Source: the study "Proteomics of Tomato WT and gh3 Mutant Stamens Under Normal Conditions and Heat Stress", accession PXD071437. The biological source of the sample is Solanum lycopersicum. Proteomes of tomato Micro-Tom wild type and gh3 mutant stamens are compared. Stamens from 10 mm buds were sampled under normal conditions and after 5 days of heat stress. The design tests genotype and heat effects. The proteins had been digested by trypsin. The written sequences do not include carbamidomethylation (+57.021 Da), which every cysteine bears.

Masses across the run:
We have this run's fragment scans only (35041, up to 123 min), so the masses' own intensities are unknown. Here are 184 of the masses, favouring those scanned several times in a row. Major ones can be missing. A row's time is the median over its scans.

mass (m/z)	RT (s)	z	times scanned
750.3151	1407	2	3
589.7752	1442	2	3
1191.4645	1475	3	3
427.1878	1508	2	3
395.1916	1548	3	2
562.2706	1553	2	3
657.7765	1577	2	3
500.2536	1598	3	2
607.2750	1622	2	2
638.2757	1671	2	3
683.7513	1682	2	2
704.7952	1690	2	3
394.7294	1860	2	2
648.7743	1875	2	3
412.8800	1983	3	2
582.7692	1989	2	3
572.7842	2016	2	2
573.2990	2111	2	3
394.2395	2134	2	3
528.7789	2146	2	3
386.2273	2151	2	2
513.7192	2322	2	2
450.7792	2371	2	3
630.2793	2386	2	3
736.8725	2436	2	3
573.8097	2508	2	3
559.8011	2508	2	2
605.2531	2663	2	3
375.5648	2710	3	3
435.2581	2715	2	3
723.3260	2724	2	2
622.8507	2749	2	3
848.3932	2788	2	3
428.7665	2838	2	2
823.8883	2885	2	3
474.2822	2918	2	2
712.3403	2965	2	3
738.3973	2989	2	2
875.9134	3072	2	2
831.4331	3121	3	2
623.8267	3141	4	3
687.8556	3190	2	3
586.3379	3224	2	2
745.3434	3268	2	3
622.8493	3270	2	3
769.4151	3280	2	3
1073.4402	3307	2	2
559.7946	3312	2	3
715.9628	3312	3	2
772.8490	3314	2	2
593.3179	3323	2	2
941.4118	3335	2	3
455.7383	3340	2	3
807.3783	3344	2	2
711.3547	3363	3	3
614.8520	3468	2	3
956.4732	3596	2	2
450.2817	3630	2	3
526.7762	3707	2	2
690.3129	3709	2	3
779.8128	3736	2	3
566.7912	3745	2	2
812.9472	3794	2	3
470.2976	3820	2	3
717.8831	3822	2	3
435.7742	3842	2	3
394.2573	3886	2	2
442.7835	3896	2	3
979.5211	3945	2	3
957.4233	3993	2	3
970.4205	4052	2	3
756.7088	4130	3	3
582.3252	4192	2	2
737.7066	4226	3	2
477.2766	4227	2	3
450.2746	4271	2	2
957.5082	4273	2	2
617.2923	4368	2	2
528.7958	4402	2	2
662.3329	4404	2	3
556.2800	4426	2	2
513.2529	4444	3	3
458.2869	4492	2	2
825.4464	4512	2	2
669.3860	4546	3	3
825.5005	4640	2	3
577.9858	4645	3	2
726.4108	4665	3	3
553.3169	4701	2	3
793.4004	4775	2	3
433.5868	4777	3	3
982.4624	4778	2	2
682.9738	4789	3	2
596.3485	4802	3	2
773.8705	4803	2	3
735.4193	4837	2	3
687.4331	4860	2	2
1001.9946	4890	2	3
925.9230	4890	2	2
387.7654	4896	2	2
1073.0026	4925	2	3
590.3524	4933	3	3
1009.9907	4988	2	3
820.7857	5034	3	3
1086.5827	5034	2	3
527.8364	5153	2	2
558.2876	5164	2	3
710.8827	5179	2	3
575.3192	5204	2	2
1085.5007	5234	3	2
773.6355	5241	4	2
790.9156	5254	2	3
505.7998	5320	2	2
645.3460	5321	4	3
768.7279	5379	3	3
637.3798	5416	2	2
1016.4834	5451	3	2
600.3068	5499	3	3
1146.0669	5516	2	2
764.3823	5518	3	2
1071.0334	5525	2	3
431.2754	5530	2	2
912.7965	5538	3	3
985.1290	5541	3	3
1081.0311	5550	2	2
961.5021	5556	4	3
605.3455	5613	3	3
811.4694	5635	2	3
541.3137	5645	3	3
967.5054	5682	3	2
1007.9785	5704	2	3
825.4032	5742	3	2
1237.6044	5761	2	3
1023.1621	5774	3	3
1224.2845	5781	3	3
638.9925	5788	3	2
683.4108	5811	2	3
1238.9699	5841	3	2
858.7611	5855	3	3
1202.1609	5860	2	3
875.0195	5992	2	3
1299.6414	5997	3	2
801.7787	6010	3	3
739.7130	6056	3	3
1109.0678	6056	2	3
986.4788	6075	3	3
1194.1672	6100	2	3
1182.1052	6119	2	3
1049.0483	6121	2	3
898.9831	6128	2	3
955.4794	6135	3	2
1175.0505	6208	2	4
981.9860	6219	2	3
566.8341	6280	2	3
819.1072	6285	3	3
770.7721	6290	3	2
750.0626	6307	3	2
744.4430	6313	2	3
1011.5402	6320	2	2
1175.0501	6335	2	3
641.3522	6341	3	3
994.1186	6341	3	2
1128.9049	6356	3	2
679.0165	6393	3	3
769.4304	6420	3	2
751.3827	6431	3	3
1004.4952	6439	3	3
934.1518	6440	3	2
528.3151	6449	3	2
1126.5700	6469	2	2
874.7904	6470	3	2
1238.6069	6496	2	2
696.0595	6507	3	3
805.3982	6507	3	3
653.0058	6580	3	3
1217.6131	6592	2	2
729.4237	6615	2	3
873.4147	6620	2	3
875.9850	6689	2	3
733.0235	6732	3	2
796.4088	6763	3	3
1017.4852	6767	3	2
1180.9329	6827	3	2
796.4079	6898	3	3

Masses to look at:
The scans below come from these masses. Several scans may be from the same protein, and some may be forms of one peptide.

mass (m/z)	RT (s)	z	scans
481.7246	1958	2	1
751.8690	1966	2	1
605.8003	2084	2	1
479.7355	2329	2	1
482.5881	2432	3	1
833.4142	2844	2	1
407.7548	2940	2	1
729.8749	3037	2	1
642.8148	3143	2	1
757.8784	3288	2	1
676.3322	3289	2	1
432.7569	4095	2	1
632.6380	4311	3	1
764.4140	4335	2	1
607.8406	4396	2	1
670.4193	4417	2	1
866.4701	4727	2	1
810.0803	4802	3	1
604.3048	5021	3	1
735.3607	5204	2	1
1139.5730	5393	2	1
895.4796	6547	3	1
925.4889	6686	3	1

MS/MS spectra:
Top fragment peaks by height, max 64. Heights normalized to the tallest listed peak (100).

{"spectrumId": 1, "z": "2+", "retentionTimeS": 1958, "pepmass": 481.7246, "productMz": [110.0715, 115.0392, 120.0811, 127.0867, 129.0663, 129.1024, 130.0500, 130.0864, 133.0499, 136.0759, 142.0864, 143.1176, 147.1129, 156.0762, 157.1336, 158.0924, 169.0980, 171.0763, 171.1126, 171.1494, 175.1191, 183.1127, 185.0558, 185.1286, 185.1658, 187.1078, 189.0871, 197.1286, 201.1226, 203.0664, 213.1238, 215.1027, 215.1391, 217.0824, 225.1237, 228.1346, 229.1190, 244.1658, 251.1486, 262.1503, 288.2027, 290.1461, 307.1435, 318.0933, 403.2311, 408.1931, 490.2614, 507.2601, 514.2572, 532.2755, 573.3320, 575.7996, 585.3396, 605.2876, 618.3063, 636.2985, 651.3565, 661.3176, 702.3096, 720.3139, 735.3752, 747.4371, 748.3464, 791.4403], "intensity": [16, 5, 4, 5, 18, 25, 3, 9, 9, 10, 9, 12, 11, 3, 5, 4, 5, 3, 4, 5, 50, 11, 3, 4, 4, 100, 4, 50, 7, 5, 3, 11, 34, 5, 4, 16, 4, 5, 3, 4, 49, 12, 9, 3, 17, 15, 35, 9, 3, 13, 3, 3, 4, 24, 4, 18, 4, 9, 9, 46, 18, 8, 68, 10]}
Match: DVSEEDLR
Assignment confidence: strong
Protein: RRM domain-containing protein (LOC101268517, A0A3Q7ICW3)
Identified fragments: 158.0924 [y1-NH3], 175.1191 [y1], 187.1078 [a2], 215.1027 [b2], 288.2027 [y2], 403.2311 [y3], 514.2572 [y4-H2O], 532.2755 [y4], 661.3176 [y5], 748.3464 [y6]

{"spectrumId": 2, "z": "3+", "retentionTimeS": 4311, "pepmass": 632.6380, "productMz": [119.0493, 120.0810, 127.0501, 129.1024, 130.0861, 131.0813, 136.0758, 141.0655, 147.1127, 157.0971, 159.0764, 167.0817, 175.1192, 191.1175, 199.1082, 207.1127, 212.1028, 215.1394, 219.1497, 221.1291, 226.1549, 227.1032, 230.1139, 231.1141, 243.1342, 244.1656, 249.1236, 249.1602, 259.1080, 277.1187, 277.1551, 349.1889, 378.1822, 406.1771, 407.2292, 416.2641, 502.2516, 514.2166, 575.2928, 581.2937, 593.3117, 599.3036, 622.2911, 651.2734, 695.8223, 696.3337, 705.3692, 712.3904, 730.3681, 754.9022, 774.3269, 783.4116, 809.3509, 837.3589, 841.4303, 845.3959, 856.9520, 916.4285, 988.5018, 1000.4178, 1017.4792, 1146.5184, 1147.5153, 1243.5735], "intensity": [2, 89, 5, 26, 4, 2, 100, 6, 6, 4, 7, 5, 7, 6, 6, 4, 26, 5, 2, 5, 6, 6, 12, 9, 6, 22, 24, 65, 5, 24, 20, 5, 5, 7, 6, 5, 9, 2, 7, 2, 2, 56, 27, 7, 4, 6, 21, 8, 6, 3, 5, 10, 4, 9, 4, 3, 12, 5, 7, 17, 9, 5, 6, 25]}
Match: YLASAFPETADHWYPK
Assignment confidence: very strong
Protein: glutathione transferase (LOC101265520, A0A3Q7JBS2)
Identified fragments: 120.0810 [Imm-F], 129.1024 [y1-H2O], 130.0861 [y1-NH3], 131.0813 [internal AS-CO], 136.0758 [Imm-Y], 141.0655 [internal AS-H2O], 147.1127 [y1], 159.0764 [internal AS], 199.1082 [internal PE-CO], 212.1028 [internal ASA-H2O], 226.1549 [y2-H2O], 227.1032 [internal PE], 230.1139 [internal ASA], 244.1656 [y2], 249.1602 [a2], 277.1551 [b2], 407.2292 [y3], 514.2166 [internal PETAD], 593.3117 [y4], 622.2911 [y10++], 651.2734 [internal PETADH], 695.8223 [y11++], 730.3681 [y5], 845.3959 [y6], 916.4285 [y7], 1017.4792 [y8], 1146.5184 [y9], 1147.5153 [y9 isotope], 1243.5735 [y10]

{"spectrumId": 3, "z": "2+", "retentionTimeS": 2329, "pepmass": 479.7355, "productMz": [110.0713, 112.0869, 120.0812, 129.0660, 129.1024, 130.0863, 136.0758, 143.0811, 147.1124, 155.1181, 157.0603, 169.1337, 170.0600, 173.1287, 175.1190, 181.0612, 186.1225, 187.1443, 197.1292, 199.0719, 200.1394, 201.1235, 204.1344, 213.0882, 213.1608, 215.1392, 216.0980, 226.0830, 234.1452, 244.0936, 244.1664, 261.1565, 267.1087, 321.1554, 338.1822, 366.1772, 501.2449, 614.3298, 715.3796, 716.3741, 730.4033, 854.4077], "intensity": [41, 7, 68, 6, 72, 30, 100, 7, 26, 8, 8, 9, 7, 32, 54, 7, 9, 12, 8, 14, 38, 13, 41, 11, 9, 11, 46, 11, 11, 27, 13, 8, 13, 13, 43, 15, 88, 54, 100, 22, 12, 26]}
Match: NETLYYR
Assignment confidence: very strong
Protein: Malic enzyme (A0A3Q7EKQ6)
Identified fragments: 112.0869 [Imm-R-NH3], 136.0758 [Imm-Y], 175.1190 [y1], 187.1443 [internal TL-CO], 197.1292 [internal TL-H2O], 215.1392 [internal TL], 216.0980 [a2], 226.0830 [b2-H2O], 244.0936 [b2], 321.1554 [y2-NH3], 338.1822 [y2], 501.2449 [y3], 614.3298 [y4], 715.3796 [y5]

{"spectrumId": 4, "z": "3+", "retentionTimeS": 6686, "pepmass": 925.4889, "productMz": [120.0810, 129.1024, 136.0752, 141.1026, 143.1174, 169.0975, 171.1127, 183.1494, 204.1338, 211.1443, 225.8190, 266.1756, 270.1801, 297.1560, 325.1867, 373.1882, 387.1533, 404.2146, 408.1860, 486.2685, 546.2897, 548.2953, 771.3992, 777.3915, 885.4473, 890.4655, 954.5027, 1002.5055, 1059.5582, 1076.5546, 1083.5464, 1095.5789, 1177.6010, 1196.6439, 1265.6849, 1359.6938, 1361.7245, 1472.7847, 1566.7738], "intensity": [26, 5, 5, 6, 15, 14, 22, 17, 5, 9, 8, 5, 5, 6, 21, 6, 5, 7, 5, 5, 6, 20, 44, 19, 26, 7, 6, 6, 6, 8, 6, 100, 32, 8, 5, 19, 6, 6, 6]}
Match: GSAGYVFNTILAPAFGLPLNPQAAAEGK
Assignment confidence: strong
Protein: glutathione transferase (LOC101265520, A0A3Q7JBS2)
Identified fragments: 120.0810 [Imm-F], 129.1024 [y1-H2O], 136.0752 [Imm-Y], 141.1026 [internal AP-CO], 169.0975 [internal AP], 183.1494 [internal LP-CO], 204.1338 [y2], 211.1443 [internal LP], 297.1560 [internal PQA], 325.1867 [internal PLN], 373.1882 [internal PAFG], 404.2146 [y4], 486.2685 [internal PAFGL], 546.2897 [y6], 548.2953 [y11++], 771.3992 [y8], 885.4473 [y9], 1095.5789 [y11], 1177.6010 [b12-NH3], 1265.6849 [y13], 1566.7738 [b16]
Apparently also in the isolation window: AVVGEEALSSEDLLYLEFLDKFER [z=3] - 171.1127 [b2], 270.1801 [b3], 954.5027 [y7], 1083.5464 [y8], 1359.6938 [y10], 1472.7847 [y11]

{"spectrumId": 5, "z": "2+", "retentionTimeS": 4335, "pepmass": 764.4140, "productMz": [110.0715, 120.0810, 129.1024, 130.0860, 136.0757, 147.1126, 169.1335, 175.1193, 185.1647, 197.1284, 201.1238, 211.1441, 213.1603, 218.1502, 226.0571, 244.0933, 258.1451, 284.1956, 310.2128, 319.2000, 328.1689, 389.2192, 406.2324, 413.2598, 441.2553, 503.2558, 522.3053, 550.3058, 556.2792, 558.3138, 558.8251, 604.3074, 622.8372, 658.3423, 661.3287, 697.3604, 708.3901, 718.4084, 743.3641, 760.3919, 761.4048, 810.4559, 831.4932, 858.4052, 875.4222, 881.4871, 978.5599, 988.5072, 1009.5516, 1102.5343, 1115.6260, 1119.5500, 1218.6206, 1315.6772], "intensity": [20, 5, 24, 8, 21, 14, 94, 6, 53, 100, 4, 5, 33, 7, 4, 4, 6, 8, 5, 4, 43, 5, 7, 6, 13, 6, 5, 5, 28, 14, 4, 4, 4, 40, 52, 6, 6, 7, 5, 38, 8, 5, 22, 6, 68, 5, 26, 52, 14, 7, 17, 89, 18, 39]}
Match: VLPVMLDVGTNNQK
Assignment confidence: very strong
Protein: Malic enzyme (A0A3Q7EKQ6)
Identified fragments: 129.1024 [y1-H2O], 130.0860 [y1-NH3], 147.1126 [y1], 169.1335 [internal PV-CO], 185.1647 [a2], 197.1284 [internal PV], 211.1441 [internal LP], 213.1603 [b2], 258.1451 [y2-NH3], 310.2128 [b3], 328.1689 [internal PVM], 389.2192 [y3], 441.2553 [internal LPVM], 503.2558 [y4], 522.3053 [b5-H2O], 556.2792 [internal PVMLD], 604.3074 [y5], 658.3423 [y12++], 661.3287 [y6], 743.3641 [y7-NH3], 760.3919 [y7], 858.4052 [y8-NH3], 875.4222 [y8], 988.5072 [y9], 1102.5343 [y10-NH3], 1119.5500 [y10], 1218.6206 [y11], 1315.6772 [y12]

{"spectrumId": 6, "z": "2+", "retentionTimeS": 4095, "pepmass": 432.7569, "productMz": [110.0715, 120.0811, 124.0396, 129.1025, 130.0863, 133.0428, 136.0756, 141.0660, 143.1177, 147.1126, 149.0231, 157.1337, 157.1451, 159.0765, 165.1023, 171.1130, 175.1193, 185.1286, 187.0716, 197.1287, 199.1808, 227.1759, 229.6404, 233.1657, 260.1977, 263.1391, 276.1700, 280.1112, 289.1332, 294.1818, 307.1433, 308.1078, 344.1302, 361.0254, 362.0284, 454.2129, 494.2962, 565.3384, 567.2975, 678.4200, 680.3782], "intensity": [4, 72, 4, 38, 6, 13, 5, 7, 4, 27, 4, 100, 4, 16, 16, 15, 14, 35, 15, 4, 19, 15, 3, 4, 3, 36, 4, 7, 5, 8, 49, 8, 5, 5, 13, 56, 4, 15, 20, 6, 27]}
Match: AILIFCK
Assignment confidence: strong
Protein: glutathione transferase (LOC101265520, A0A3Q7JBS2)
Identified fragments: 120.0811 [Imm-F], 129.1025 [y1-H2O], 130.0863 [y1-NH3], 133.0428 [Imm-C(cam)], 147.1126 [y1], 157.1337 [a2], 185.1286 [b2], 199.1808 [internal IL-CO], 227.1759 [internal IL], 280.1112 [internal FC-CO], 289.1332 [y2-H2O], 307.1433 [y2], 308.1078 [internal FC], 454.2129 [y3], 567.2975 [y4], 680.3782 [y5]

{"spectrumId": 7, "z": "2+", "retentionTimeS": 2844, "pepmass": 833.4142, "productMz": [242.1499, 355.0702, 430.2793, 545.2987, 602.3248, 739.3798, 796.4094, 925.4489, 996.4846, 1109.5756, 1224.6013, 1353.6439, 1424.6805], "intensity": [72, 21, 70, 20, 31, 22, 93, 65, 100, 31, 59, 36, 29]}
Match: AAVAEDLAEGHGDVGVR
Assignment confidence: very strong
Protein: Malic enzyme (A0A3Q7EKQ6)
Identified fragments: 242.1499 [b3], 430.2793 [y4], 545.2987 [y5], 602.3248 [y6], 739.3798 [y7], 796.4094 [y8], 925.4489 [y9], 996.4846 [y10], 1109.5756 [y11], 1224.6013 [y12], 1353.6439 [y13], 1424.6805 [y14]

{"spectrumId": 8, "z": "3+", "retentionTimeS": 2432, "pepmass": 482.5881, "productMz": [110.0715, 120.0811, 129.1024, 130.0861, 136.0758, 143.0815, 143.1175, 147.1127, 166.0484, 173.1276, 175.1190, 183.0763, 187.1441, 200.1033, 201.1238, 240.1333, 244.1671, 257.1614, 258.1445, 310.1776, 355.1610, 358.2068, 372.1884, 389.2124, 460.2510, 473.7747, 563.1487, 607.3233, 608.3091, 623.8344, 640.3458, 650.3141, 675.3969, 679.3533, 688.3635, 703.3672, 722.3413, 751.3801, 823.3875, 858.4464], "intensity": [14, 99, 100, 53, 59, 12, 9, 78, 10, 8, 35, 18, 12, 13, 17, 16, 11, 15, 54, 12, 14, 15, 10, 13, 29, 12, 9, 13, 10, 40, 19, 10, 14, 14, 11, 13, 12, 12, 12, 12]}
Match: AQGRPLTDFANQK
Assignment confidence: very strong
Protein: Malic enzyme (A0A3Q7EKQ6)
Identified fragments: 120.0811 [Imm-F], 129.1024 [y1-H2O], 130.0861 [y1-NH3], 147.1127 [y1], 183.0763 [b2-NH3], 200.1033 [b2], 257.1614 [y2-H2O], 258.1445 [y2-NH3], 372.1884 [y3-NH3], 389.2124 [y3], 460.2510 [y4], 607.3233 [y5], 623.8344 [y11++], 650.3141 [b12++], 679.3533 [y12-NH3++], 722.3413 [y6], 823.3875 [y7]

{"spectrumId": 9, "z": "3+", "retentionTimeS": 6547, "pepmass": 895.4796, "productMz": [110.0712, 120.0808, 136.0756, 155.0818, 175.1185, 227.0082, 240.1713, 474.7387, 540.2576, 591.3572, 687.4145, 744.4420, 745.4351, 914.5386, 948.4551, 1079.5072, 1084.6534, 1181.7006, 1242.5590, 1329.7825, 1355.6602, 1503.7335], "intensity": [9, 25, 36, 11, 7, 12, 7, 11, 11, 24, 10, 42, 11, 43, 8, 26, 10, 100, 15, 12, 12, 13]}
Match: IGHVNQANNMYLFPGIGLGALLSGAR at M+1
Assignment confidence: strong
Protein: Malic enzyme (A0A3Q7EKQ6)
Identified fragments: 110.0712 [Imm-H], 120.0808 [Imm-F], 136.0756 [Imm-Y], 155.0818 [internal PG], 175.1185 [y1], 474.7387 [b9++], 540.2576 [b10++], 591.3572 [y13++], 687.4145 [y7], 744.4420 [y8], 914.5386 [y10], 948.4551 [b9], 1079.5072 [b10], 1084.6534 [y12], 1181.7006 [y13], 1242.5590 [b11], 1355.6602 [b12]

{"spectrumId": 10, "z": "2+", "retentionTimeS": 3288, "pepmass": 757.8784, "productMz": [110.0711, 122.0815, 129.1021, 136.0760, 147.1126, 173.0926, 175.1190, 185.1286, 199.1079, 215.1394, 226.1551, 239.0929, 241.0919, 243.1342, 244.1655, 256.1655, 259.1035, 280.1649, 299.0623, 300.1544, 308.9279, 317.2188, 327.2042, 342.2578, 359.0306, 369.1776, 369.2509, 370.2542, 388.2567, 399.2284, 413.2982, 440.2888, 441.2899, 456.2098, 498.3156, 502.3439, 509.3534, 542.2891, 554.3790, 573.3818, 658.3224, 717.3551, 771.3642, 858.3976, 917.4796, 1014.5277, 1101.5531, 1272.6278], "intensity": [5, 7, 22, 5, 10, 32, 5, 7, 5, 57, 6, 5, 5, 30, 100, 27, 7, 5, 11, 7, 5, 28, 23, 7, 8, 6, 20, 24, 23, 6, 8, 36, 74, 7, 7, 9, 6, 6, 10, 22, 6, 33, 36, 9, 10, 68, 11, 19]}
Match: LEGNSPTVTWADPK
Assignment confidence: very strong
Protein: RRM domain-containing protein (LOC101268517, A0A3Q7ICW3)
Identified fragments: 129.1021 [y1-H2O], 147.1126 [y1], 215.1394 [a2], 226.1551 [y2-H2O], 241.0919 [internal GNS-H2O], 243.1342 [b2], 244.1655 [y2], 259.1035 [internal GNS], 300.1544 [b3], 717.3551 [y6], 917.4796 [y8], 1014.5277 [y9], 1101.5531 [y10], 1272.6278 [y12]

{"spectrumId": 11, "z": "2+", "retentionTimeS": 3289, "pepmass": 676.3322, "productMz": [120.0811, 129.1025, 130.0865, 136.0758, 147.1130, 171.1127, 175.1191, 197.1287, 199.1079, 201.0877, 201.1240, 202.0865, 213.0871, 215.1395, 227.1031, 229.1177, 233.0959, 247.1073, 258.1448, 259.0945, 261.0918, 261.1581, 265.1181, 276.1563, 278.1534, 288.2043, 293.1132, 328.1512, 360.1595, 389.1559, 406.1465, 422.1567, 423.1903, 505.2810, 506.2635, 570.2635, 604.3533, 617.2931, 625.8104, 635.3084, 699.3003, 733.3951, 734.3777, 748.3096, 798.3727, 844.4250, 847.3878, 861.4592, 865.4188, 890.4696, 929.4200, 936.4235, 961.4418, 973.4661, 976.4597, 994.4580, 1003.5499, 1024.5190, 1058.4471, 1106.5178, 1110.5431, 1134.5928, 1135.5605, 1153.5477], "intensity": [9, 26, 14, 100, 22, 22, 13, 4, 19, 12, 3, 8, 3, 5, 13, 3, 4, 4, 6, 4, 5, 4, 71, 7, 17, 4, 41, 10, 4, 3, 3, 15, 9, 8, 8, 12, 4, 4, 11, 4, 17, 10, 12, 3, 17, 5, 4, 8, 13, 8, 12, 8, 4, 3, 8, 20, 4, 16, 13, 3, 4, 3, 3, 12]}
Match: TPEYQEVNIMK
Assignment confidence: very strong
Protein: glutathione transferase (LOC101265520, A0A3Q7JBS2)
Identified fragments: 129.1025 [y1-H2O], 130.0865 [y1-NH3], 136.0758 [Imm-Y], 147.1130 [y1], 171.1127 [a2], 199.1079 [b2], 278.1534 [y2], 328.1512 [b3], 505.2810 [y4], 604.3533 [y5], 617.2931 [y10-NH3++], 625.8104 [y10++], 733.3951 [y6], 748.3096 [b6], 844.4250 [y7-NH3], 847.3878 [b7], 861.4592 [y7], 961.4418 [b8], 1024.5190 [y8], 1135.5605 [y9-H2O], 1153.5477 [y9]

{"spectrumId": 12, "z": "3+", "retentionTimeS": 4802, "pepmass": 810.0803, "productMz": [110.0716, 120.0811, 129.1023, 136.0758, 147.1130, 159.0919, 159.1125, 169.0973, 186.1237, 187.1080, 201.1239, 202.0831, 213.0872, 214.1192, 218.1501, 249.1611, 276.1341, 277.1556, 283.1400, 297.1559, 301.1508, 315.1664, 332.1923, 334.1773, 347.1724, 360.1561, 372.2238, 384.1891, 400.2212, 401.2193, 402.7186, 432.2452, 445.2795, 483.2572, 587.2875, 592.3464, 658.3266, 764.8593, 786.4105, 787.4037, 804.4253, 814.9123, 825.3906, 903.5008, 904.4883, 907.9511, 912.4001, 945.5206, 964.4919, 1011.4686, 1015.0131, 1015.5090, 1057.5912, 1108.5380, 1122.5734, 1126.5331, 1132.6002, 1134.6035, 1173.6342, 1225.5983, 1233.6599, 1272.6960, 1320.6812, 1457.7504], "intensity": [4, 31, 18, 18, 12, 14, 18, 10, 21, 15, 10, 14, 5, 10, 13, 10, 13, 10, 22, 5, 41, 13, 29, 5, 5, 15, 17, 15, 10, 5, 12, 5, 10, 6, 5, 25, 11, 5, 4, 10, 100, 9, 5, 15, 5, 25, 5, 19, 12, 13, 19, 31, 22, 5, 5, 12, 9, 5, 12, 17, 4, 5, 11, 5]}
Match: VSNVTIWGNHSTTQVPDFLNAK
Assignment confidence: very strong
Protein: Malate dehydrogenase [NADP], chloroplastic (mdh, Q5NE17)
Identified fragments: 110.0716 [Imm-H], 120.0811 [Imm-F], 129.1023 [y1-H2O], 147.1130 [y1], 159.0919 [Imm-W], 159.1125 [a2], 169.0973 [b2-H2O], 186.1237 [internal NV-CO], 187.1080 [b2], 201.1239 [y2-NH3], 202.0831 [internal SN], 213.0872 [internal PD], 214.1192 [internal NV], 218.1501 [y2], 283.1400 [b3-H2O], 301.1508 [b3], 315.1664 [y3-NH3], 332.1923 [y3], 360.1561 [internal PDF], 372.2238 [a4], 400.2212 [b4], 401.2193 [internal TIW], 402.7186 [y7++], 445.2795 [y4], 483.2572 [b5-H2O], 587.2875 [internal PDFLN], 592.3464 [y5], 786.4105 [y7-H2O], 787.4037 [y7-NH3], 804.4253 [y7], 814.9123 [y15++], 903.5008 [y8], 907.9511 [y16++], 964.4919 [y17++], 1015.0131 [y18++], 1015.5090 [y18++ isotope], 1108.5380 [b10], 1132.6002 [y10], 1233.6599 [y11], 1320.6812 [y12], 1457.7504 [y13]

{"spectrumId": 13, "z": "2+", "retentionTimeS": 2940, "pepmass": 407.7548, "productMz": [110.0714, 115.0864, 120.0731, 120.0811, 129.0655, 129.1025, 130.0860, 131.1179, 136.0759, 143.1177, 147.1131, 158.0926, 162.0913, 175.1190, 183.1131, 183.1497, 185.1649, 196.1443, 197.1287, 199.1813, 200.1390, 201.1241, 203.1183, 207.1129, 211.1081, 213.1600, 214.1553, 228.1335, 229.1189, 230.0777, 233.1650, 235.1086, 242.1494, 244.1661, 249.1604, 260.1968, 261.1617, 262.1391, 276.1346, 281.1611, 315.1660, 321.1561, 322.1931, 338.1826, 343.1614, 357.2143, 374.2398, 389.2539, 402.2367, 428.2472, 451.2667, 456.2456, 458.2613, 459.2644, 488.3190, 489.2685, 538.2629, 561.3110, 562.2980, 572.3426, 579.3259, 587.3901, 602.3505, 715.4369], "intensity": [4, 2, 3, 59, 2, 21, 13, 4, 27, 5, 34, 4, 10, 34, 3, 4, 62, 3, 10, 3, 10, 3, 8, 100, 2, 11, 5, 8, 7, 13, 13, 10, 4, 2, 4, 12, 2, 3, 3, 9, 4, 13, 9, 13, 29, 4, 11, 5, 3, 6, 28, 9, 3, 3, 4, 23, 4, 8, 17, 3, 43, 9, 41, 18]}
Match: VLIDNIK
Assignment confidence: very strong
Protein: Malic enzyme (A0A3Q7EKQ6)
Identified fragments: 129.1025 [y1-H2O], 130.0860 [y1-NH3], 147.1131 [y1], 185.1649 [a2], 213.1600 [b2], 260.1968 [y2], 343.1614 [internal IDN], 357.2143 [y3-NH3], 374.2398 [y3], 456.2456 [internal LIDN], 489.2685 [y4], 602.3505 [y5], 715.4369 [y6]

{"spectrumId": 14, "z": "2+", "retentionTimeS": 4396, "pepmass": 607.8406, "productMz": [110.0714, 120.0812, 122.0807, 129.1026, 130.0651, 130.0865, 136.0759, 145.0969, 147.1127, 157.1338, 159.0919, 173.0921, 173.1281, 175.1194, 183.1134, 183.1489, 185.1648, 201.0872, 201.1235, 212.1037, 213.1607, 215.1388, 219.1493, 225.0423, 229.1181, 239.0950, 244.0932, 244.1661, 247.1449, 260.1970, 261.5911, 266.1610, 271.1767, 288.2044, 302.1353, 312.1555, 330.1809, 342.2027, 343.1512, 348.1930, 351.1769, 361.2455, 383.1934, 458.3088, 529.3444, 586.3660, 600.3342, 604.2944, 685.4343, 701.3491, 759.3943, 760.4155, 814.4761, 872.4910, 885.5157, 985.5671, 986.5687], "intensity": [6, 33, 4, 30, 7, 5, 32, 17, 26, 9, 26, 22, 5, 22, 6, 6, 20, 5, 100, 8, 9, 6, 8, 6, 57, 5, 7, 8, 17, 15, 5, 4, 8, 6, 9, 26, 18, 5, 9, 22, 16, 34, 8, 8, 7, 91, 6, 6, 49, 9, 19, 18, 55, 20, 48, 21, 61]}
Match: DITAEVGAAVLR
Assignment confidence: very strong
Protein: Malic enzyme (A0A3Q7EKQ6)
Identified fragments: 145.0969 [internal TA-CO], 173.0921 [internal TA], 175.1194 [y1], 185.1648 [internal VL-CO], 201.0872 [internal AE], 201.1235 [a2], 213.1607 [internal VL], 215.1388 [internal IT], 229.1181 [b2], 271.1767 [y2-NH3], 288.2044 [y2], 302.1353 [internal TAE], 312.1555 [b3-H2O], 383.1934 [b4-H2O], 458.3088 [y4], 529.3444 [y5], 586.3660 [y6], 685.4343 [y7], 814.4761 [y8], 885.5157 [y9], 986.5687 [y10]

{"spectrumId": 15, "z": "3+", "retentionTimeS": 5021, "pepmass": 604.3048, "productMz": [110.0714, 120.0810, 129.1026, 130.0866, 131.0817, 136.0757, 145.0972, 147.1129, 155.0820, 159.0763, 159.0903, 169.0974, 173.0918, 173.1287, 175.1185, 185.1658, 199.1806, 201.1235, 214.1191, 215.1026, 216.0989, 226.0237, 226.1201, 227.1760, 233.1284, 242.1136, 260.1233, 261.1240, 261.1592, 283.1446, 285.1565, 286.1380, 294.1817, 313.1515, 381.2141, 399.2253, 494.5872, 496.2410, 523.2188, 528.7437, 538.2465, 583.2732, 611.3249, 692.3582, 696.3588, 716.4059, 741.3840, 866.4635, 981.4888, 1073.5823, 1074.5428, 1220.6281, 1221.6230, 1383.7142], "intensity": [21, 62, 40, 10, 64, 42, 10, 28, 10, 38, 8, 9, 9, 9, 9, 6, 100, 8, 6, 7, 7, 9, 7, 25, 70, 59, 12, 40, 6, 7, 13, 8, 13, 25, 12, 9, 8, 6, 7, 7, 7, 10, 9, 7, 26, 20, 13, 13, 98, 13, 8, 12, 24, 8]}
Match: SATAPYFDEIHATLFK
Assignment confidence: very strong
Protein: glutathione transferase (LOC101265520, A0A3Q7JBS2)
Identified fragments: 110.0714 [Imm-H], 120.0810 [Imm-F], 129.1026 [y1-H2O], 130.0866 [y1-NH3], 131.0817 [a2], 136.0757 [Imm-Y], 147.1129 [y1], 159.0763 [b2], 242.1136 [b3-H2O], 260.1233 [b3], 294.1817 [y2], 313.1515 [b4-H2O], 523.2188 [internal PYFD], 692.3582 [y11++], 716.4059 [y6], 1073.5823 [y9], 1220.6281 [y10], 1383.7142 [y11]

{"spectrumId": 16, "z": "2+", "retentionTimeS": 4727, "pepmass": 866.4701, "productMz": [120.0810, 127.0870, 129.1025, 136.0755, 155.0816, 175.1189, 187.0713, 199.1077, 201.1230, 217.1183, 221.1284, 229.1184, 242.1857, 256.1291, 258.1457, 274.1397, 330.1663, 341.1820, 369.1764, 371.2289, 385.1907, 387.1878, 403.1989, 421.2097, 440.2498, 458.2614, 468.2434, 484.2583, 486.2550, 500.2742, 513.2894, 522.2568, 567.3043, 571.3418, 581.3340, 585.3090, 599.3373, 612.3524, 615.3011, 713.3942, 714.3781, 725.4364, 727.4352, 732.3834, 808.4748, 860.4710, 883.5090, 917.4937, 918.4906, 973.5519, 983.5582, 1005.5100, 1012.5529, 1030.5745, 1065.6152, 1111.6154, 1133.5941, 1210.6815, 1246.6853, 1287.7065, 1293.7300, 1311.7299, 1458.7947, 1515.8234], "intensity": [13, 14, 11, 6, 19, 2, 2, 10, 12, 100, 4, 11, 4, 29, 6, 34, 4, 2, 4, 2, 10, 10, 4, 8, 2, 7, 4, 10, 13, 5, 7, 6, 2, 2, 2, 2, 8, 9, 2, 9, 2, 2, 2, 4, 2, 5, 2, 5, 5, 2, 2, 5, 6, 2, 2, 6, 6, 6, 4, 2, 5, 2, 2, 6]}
Match: SGLLDINVQIFAEQGK
Assignment confidence: moderate
Protein: a variant or close relative of Malate dehydrogenase [NADP], chloroplastic (mdh, Q5NE17), if the peptide is right
Identified fragments: 120.0810 [Imm-F], 129.1025 [y1-H2O], 258.1457 [b3], 371.2289 [b4], 458.2614 [a5], 468.2434 [b5-H2O], 486.2550 [b5], 567.3043 [y10++], 571.3418 [a6], 581.3340 [b6-H2O], 599.3373 [b6], 713.3942 [b7], 1133.5941 [y10], 1246.6853 [y11]

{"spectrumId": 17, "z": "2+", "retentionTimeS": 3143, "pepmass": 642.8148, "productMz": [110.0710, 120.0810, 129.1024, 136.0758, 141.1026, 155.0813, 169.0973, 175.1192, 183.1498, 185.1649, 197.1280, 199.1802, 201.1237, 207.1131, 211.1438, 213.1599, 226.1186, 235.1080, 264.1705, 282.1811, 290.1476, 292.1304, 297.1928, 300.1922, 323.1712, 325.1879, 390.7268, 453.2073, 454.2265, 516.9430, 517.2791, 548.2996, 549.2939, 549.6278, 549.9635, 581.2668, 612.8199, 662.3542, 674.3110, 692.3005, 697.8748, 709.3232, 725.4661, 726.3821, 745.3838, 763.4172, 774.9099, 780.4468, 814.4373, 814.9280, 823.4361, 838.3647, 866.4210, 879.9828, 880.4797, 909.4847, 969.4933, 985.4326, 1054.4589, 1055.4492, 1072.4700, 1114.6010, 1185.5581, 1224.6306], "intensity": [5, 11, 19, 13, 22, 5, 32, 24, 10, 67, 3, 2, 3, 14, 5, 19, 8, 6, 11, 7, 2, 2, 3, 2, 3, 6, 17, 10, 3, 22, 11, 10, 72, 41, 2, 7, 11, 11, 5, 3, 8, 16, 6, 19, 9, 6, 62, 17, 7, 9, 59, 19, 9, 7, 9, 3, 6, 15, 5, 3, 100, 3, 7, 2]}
Match: VISFEQQYDR
Assignment confidence: very strong
Protein: Malic enzyme (A0A3Q7EKQ6)
Identified fragments: 120.0810 [Imm-F], 136.0758 [Imm-Y], 175.1192 [y1], 185.1649 [a2], 213.1599 [b2], 282.1811 [b3-H2O], 290.1476 [y2], 300.1922 [b3], 453.2073 [y3], 581.2668 [y4], 692.3005 [y5-NH3], 709.3232 [y5], 838.3647 [y6], 985.4326 [y7], 1054.4589 [y8-H2O], 1055.4492 [y8-NH3], 1072.4700 [y8], 1185.5581 [y9]

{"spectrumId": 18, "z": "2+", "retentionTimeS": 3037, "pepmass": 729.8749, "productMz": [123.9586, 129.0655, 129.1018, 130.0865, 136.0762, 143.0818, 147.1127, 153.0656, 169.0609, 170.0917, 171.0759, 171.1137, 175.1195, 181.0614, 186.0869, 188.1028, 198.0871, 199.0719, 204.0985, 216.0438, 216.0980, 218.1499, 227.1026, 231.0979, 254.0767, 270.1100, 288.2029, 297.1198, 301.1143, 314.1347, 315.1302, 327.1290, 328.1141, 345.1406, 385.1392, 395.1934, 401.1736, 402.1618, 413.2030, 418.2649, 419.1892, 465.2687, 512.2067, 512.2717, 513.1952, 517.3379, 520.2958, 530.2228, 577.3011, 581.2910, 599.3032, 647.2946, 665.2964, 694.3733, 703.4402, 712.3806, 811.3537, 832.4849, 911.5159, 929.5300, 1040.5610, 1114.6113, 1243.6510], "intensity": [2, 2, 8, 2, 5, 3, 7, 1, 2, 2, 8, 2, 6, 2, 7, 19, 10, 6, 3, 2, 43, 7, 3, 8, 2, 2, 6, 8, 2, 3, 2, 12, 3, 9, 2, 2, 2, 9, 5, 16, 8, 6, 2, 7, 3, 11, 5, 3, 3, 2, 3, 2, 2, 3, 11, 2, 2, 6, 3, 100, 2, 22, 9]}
Match: NTEGQPESVVSLAK
Assignment confidence: very strong
Protein: Malic enzyme (A0A3Q7EKQ6)
Identified fragments: 129.1018 [y1-H2O], 130.0865 [y1-NH3], 147.1127 [y1], 186.0869 [internal GQ], 188.1028 [a2], 198.0871 [b2-H2O], 199.0719 [b2-NH3], 216.0980 [b2], 218.1499 [y2], 227.1026 [internal PE], 231.0979 [internal TE], 297.1198 [internal EGQ-H2O], 314.1347 [internal PES], 315.1302 [internal EGQ], 327.1290 [b3-H2O], 328.1141 [b3-NH3], 345.1406 [b3], 385.1392 [b4-NH3], 402.1618 [b4], 413.2030 [internal PESV], 418.2649 [y4], 465.2687 [y9++], 512.2067 [b5-H2O], 512.2717 [internal PESVV], 513.1952 [b5-NH3], 517.3379 [y5], 520.2958 [y10-H2O++], 530.2228 [b5], 599.3032 [internal PESVVS], 703.4402 [y7], 832.4849 [y8], 911.5159 [y9-H2O], 929.5300 [y9], 1040.5610 [y10-NH3], 1114.6113 [y11], 1243.6510 [y12]

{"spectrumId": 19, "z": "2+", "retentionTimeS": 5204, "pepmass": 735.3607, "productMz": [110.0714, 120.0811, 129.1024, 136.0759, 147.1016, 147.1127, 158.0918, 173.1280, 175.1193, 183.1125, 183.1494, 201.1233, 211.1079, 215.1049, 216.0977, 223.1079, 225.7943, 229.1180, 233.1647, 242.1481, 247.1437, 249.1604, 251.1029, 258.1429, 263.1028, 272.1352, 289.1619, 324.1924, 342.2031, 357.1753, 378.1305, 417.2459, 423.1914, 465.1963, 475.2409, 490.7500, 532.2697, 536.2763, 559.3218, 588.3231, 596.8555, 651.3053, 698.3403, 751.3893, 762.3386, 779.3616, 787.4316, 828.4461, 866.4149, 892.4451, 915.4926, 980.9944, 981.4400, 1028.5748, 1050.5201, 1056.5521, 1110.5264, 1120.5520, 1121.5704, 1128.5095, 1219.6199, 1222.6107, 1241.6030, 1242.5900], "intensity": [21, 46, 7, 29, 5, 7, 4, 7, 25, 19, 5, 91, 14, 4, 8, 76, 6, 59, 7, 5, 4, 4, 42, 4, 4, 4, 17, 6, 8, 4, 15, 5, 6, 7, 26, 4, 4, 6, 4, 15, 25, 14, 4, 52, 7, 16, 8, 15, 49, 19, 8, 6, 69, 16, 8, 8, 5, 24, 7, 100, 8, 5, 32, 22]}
Match: EVIFDDYLWNR
Assignment confidence: strong
Protein: Malate dehydrogenase [NADP], chloroplastic (mdh, Q5NE17)
Identified fragments: 120.0811 [Imm-F], 136.0759 [Imm-Y], 158.0918 [y1-NH3], 175.1193 [y1], 201.1233 [a2], 211.1079 [b2-H2O], 229.1180 [b2], 263.1028 [internal FD], 272.1352 [y2-NH3], 289.1619 [y2], 324.1924 [b3-H2O], 342.2031 [b3], 378.1305 [internal FDD], 475.2409 [y3], 588.3231 [y4], 751.3893 [y5], 866.4149 [y6], 981.4400 [y7], 1128.5095 [y8], 1241.6030 [y9]

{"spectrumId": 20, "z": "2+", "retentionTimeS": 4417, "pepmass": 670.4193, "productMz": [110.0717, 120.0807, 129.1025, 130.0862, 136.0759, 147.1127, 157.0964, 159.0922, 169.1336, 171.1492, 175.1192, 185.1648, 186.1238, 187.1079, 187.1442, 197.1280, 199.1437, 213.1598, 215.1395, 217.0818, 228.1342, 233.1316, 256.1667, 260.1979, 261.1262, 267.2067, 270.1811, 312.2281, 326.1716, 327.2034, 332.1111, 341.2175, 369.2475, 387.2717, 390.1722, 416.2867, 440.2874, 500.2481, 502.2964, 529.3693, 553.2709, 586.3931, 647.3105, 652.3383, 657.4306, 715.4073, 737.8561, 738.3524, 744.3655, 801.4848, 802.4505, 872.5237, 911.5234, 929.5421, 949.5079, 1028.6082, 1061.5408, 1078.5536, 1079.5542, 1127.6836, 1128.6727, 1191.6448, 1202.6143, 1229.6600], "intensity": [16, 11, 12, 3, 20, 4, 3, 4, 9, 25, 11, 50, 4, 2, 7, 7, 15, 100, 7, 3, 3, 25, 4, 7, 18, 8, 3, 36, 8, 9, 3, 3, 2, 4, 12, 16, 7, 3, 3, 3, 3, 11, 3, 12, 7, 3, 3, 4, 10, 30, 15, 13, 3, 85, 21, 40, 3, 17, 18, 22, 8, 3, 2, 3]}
Match: IVVVGAGSAGLGVLK
Assignment confidence: very strong
Protein: Malic enzyme (A0A3Q7EKQ6)
Identified fragments: 129.1025 [y1-H2O], 130.0862 [y1-NH3], 147.1127 [y1], 157.0964 [internal VG], 171.1492 [internal VV-CO], 185.1648 [a2], 199.1437 [internal VV], 213.1598 [b2], 228.1342 [internal VGA], 256.1667 [internal VVG], 260.1979 [y2], 270.1811 [internal LGV], 312.2281 [b3], 327.2034 [internal VVGA], 416.2867 [y4], 529.3693 [y5], 586.3931 [y6], 657.4306 [y7], 801.4848 [y9], 872.5237 [y10], 911.5234 [y11-H2O], 929.5421 [y11], 1028.6082 [y12], 1127.6836 [y13]

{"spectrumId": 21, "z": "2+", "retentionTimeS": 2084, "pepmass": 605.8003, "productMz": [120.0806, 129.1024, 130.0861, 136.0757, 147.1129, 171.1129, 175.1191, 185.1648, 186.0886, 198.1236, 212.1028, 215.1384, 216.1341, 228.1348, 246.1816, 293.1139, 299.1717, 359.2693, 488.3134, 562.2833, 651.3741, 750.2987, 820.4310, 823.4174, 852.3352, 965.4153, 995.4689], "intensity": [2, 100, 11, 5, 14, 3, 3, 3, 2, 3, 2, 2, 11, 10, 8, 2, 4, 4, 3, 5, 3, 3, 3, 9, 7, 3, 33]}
Match: SKGDGDYELVK
Assignment confidence: very strong
Protein: Malate dehydrogenase [NADP], chloroplastic (mdh, Q5NE17)
Identified fragments: 129.1024 [y1-H2O], 130.0861 [y1-NH3], 136.0757 [Imm-Y], 147.1129 [y1], 198.1236 [b2-H2O], 216.1341 [b2], 246.1816 [y2], 293.1139 [internal YE], 359.2693 [y3], 488.3134 [y4], 562.2833 [y10++], 651.3741 [y5], 823.4174 [y7], 852.3352 [b8], 965.4153 [b9], 995.4689 [y9]

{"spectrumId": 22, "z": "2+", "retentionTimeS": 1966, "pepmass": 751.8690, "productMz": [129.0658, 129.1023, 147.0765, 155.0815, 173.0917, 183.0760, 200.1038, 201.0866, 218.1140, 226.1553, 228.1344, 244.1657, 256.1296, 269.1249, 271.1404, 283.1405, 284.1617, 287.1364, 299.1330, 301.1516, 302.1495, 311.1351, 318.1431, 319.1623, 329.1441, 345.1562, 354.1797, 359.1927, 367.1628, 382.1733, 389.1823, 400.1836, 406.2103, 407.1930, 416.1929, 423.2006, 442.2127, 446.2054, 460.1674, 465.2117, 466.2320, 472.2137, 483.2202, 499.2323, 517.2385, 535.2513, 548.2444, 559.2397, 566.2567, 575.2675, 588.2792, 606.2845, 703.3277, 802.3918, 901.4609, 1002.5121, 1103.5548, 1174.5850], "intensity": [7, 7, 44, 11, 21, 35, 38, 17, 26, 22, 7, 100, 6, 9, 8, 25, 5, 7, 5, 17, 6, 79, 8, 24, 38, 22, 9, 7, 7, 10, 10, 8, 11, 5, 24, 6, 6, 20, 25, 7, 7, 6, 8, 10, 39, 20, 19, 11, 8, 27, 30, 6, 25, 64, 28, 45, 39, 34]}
Match: EAQATTVVQTDDPK
Assignment confidence: very strong
Protein: Malate dehydrogenase [NADP], chloroplastic (mdh, Q5NE17)
Identified fragments: 129.1023 [y1-H2O], 173.0917 [a2], 183.0760 [b2-H2O], 200.1038 [internal AQ], 201.0866 [b2], 226.1553 [y2-H2O], 228.1344 [internal VQ], 244.1657 [y2], 271.1404 [internal AQA], 301.1516 [a3], 311.1351 [b3-H2O], 329.1441 [b3], 359.1927 [y3], 382.1733 [b4-H2O], 400.1836 [b4], 460.1674 [internal QTDD], 483.2202 [b5-H2O], 575.2675 [y5], 703.3277 [y6], 802.3918 [y7], 901.4609 [y8], 1002.5121 [y9], 1103.5548 [y10], 1174.5850 [y11]

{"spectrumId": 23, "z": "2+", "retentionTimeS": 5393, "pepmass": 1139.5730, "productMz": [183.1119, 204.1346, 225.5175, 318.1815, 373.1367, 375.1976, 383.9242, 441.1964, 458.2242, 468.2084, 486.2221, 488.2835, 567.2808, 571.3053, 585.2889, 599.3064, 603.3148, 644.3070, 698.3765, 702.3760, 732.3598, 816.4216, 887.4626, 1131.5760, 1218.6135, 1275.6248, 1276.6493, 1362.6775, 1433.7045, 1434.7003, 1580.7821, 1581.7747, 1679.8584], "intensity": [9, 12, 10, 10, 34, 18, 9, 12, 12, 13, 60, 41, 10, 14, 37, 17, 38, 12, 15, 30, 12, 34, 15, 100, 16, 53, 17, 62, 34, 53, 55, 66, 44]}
Match: LAGEDIVFASGSPFANVDLGNGK
Assignment confidence: very strong
Protein: Malic enzyme (A0A3Q7EKQ6)
Identified fragments: 204.1346 [y2], 318.1815 [y3], 373.1367 [internal AGED], 375.1976 [y4], 458.2242 [a5], 468.2084 [b5-H2O], 486.2221 [b5], 488.2835 [y5], 585.2889 [y6-H2O], 599.3064 [b6], 603.3148 [y6], 644.3070 [internal PFANVD], 698.3765 [b7], 702.3760 [y7], 816.4216 [y8], 887.4626 [y9], 1131.5760 [y11], 1218.6135 [y12], 1275.6248 [y13], 1362.6775 [y14], 1433.7045 [y15], 1434.7003 [y15 isotope], 1580.7821 [y16], 1581.7747 [y16 isotope], 1679.8584 [y17]

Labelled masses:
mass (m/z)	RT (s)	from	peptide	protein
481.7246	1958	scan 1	DVSEEDLR	RRM domain-containing protein (A0A3Q7ICW3)
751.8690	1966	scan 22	EAQATTVVQTDDPK	mdh
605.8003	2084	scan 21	SKGDGDYELVK	mdh
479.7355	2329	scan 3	NETLYYR	Malic enzyme (A0A3Q7EKQ6)
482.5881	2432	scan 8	AQGRPLTDFANQK	Malic enzyme (A0A3Q7EKQ6)
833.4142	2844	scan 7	AAVAEDLAEGHGDVGVR	Malic enzyme (A0A3Q7EKQ6)
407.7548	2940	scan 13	VLIDNIK	Malic enzyme (A0A3Q7EKQ6)
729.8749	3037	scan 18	NTEGQPESVVSLAK	Malic enzyme (A0A3Q7EKQ6)
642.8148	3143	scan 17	VISFEQQYDR	Malic enzyme (A0A3Q7EKQ6)
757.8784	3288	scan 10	LEGNSPTVTWADPK	RRM domain-containing protein (A0A3Q7ICW3)
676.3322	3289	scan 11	TPEYQEVNIMK	glutathione transferase (A0A3Q7JBS2)
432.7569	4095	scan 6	AILIFCK	glutathione transferase (A0A3Q7JBS2)
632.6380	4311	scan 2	YLASAFPETADHWYPK	glutathione transferase (A0A3Q7JBS2)
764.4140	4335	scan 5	VLPVMLDVGTNNQK	Malic enzyme (A0A3Q7EKQ6)
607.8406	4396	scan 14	DITAEVGAAVLR	Malic enzyme (A0A3Q7EKQ6)
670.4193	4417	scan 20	IVVVGAGSAGLGVLK	Malic enzyme (A0A3Q7EKQ6)
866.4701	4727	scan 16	SGLLDINVQIFAEQGK (uncertain)	a variant or close relative of mdh, if the peptide is right
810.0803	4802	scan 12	VSNVTIWGNHSTTQVPDFLNAK	mdh
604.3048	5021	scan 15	SATAPYFDEIHATLFK	glutathione transferase (A0A3Q7JBS2)
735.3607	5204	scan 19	EVIFDDYLWNR	mdh
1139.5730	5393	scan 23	LAGEDIVFASGSPFANVDLGNGK	Malic enzyme (A0A3Q7EKQ6)
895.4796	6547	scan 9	IGHVNQANNMYLFPGIGLGALLSGAR at M+1	Malic enzyme (A0A3Q7EKQ6)
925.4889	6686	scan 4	GSAGYVFNTILAPAFGLPLNPQAAAEGK	glutathione transferase (A0A3Q7JBS2)

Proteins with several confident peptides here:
- Scans 1 and 10: 2 peptides of RRM domain-containing protein (LOC101268517, A0A3Q7ICW3). These scans cover residues 111-118 and 251-264 of its 484 residues.
- Scans 2, 4, 6, 11 and 15: 5 peptides of glutathione transferase (LOC101265520, A0A3Q7JBS2). These scans cover residues 16-22, 42-52, 73-88, 110-137 and 206-221 of its 236 residues.
- Scans 3, 5, 7, 8, 9, 13, 14, 17, 18, 20 and 23: 11 peptides of Malic enzyme (A0A3Q7EKQ6). These scans cover residues 65-74, 85-98, 109-122, 215-228, 339-366, 485-533 and 570-598 of its 627 residues.
- Scans 12, 19, 21 and 22: 4 peptides of Malate dehydrogenase [NADP], chloroplastic (mdh, Q5NE17). These scans cover residues 59-72, 273-294 and 383-404 of its 442 residues. Scan 16 may belong here too.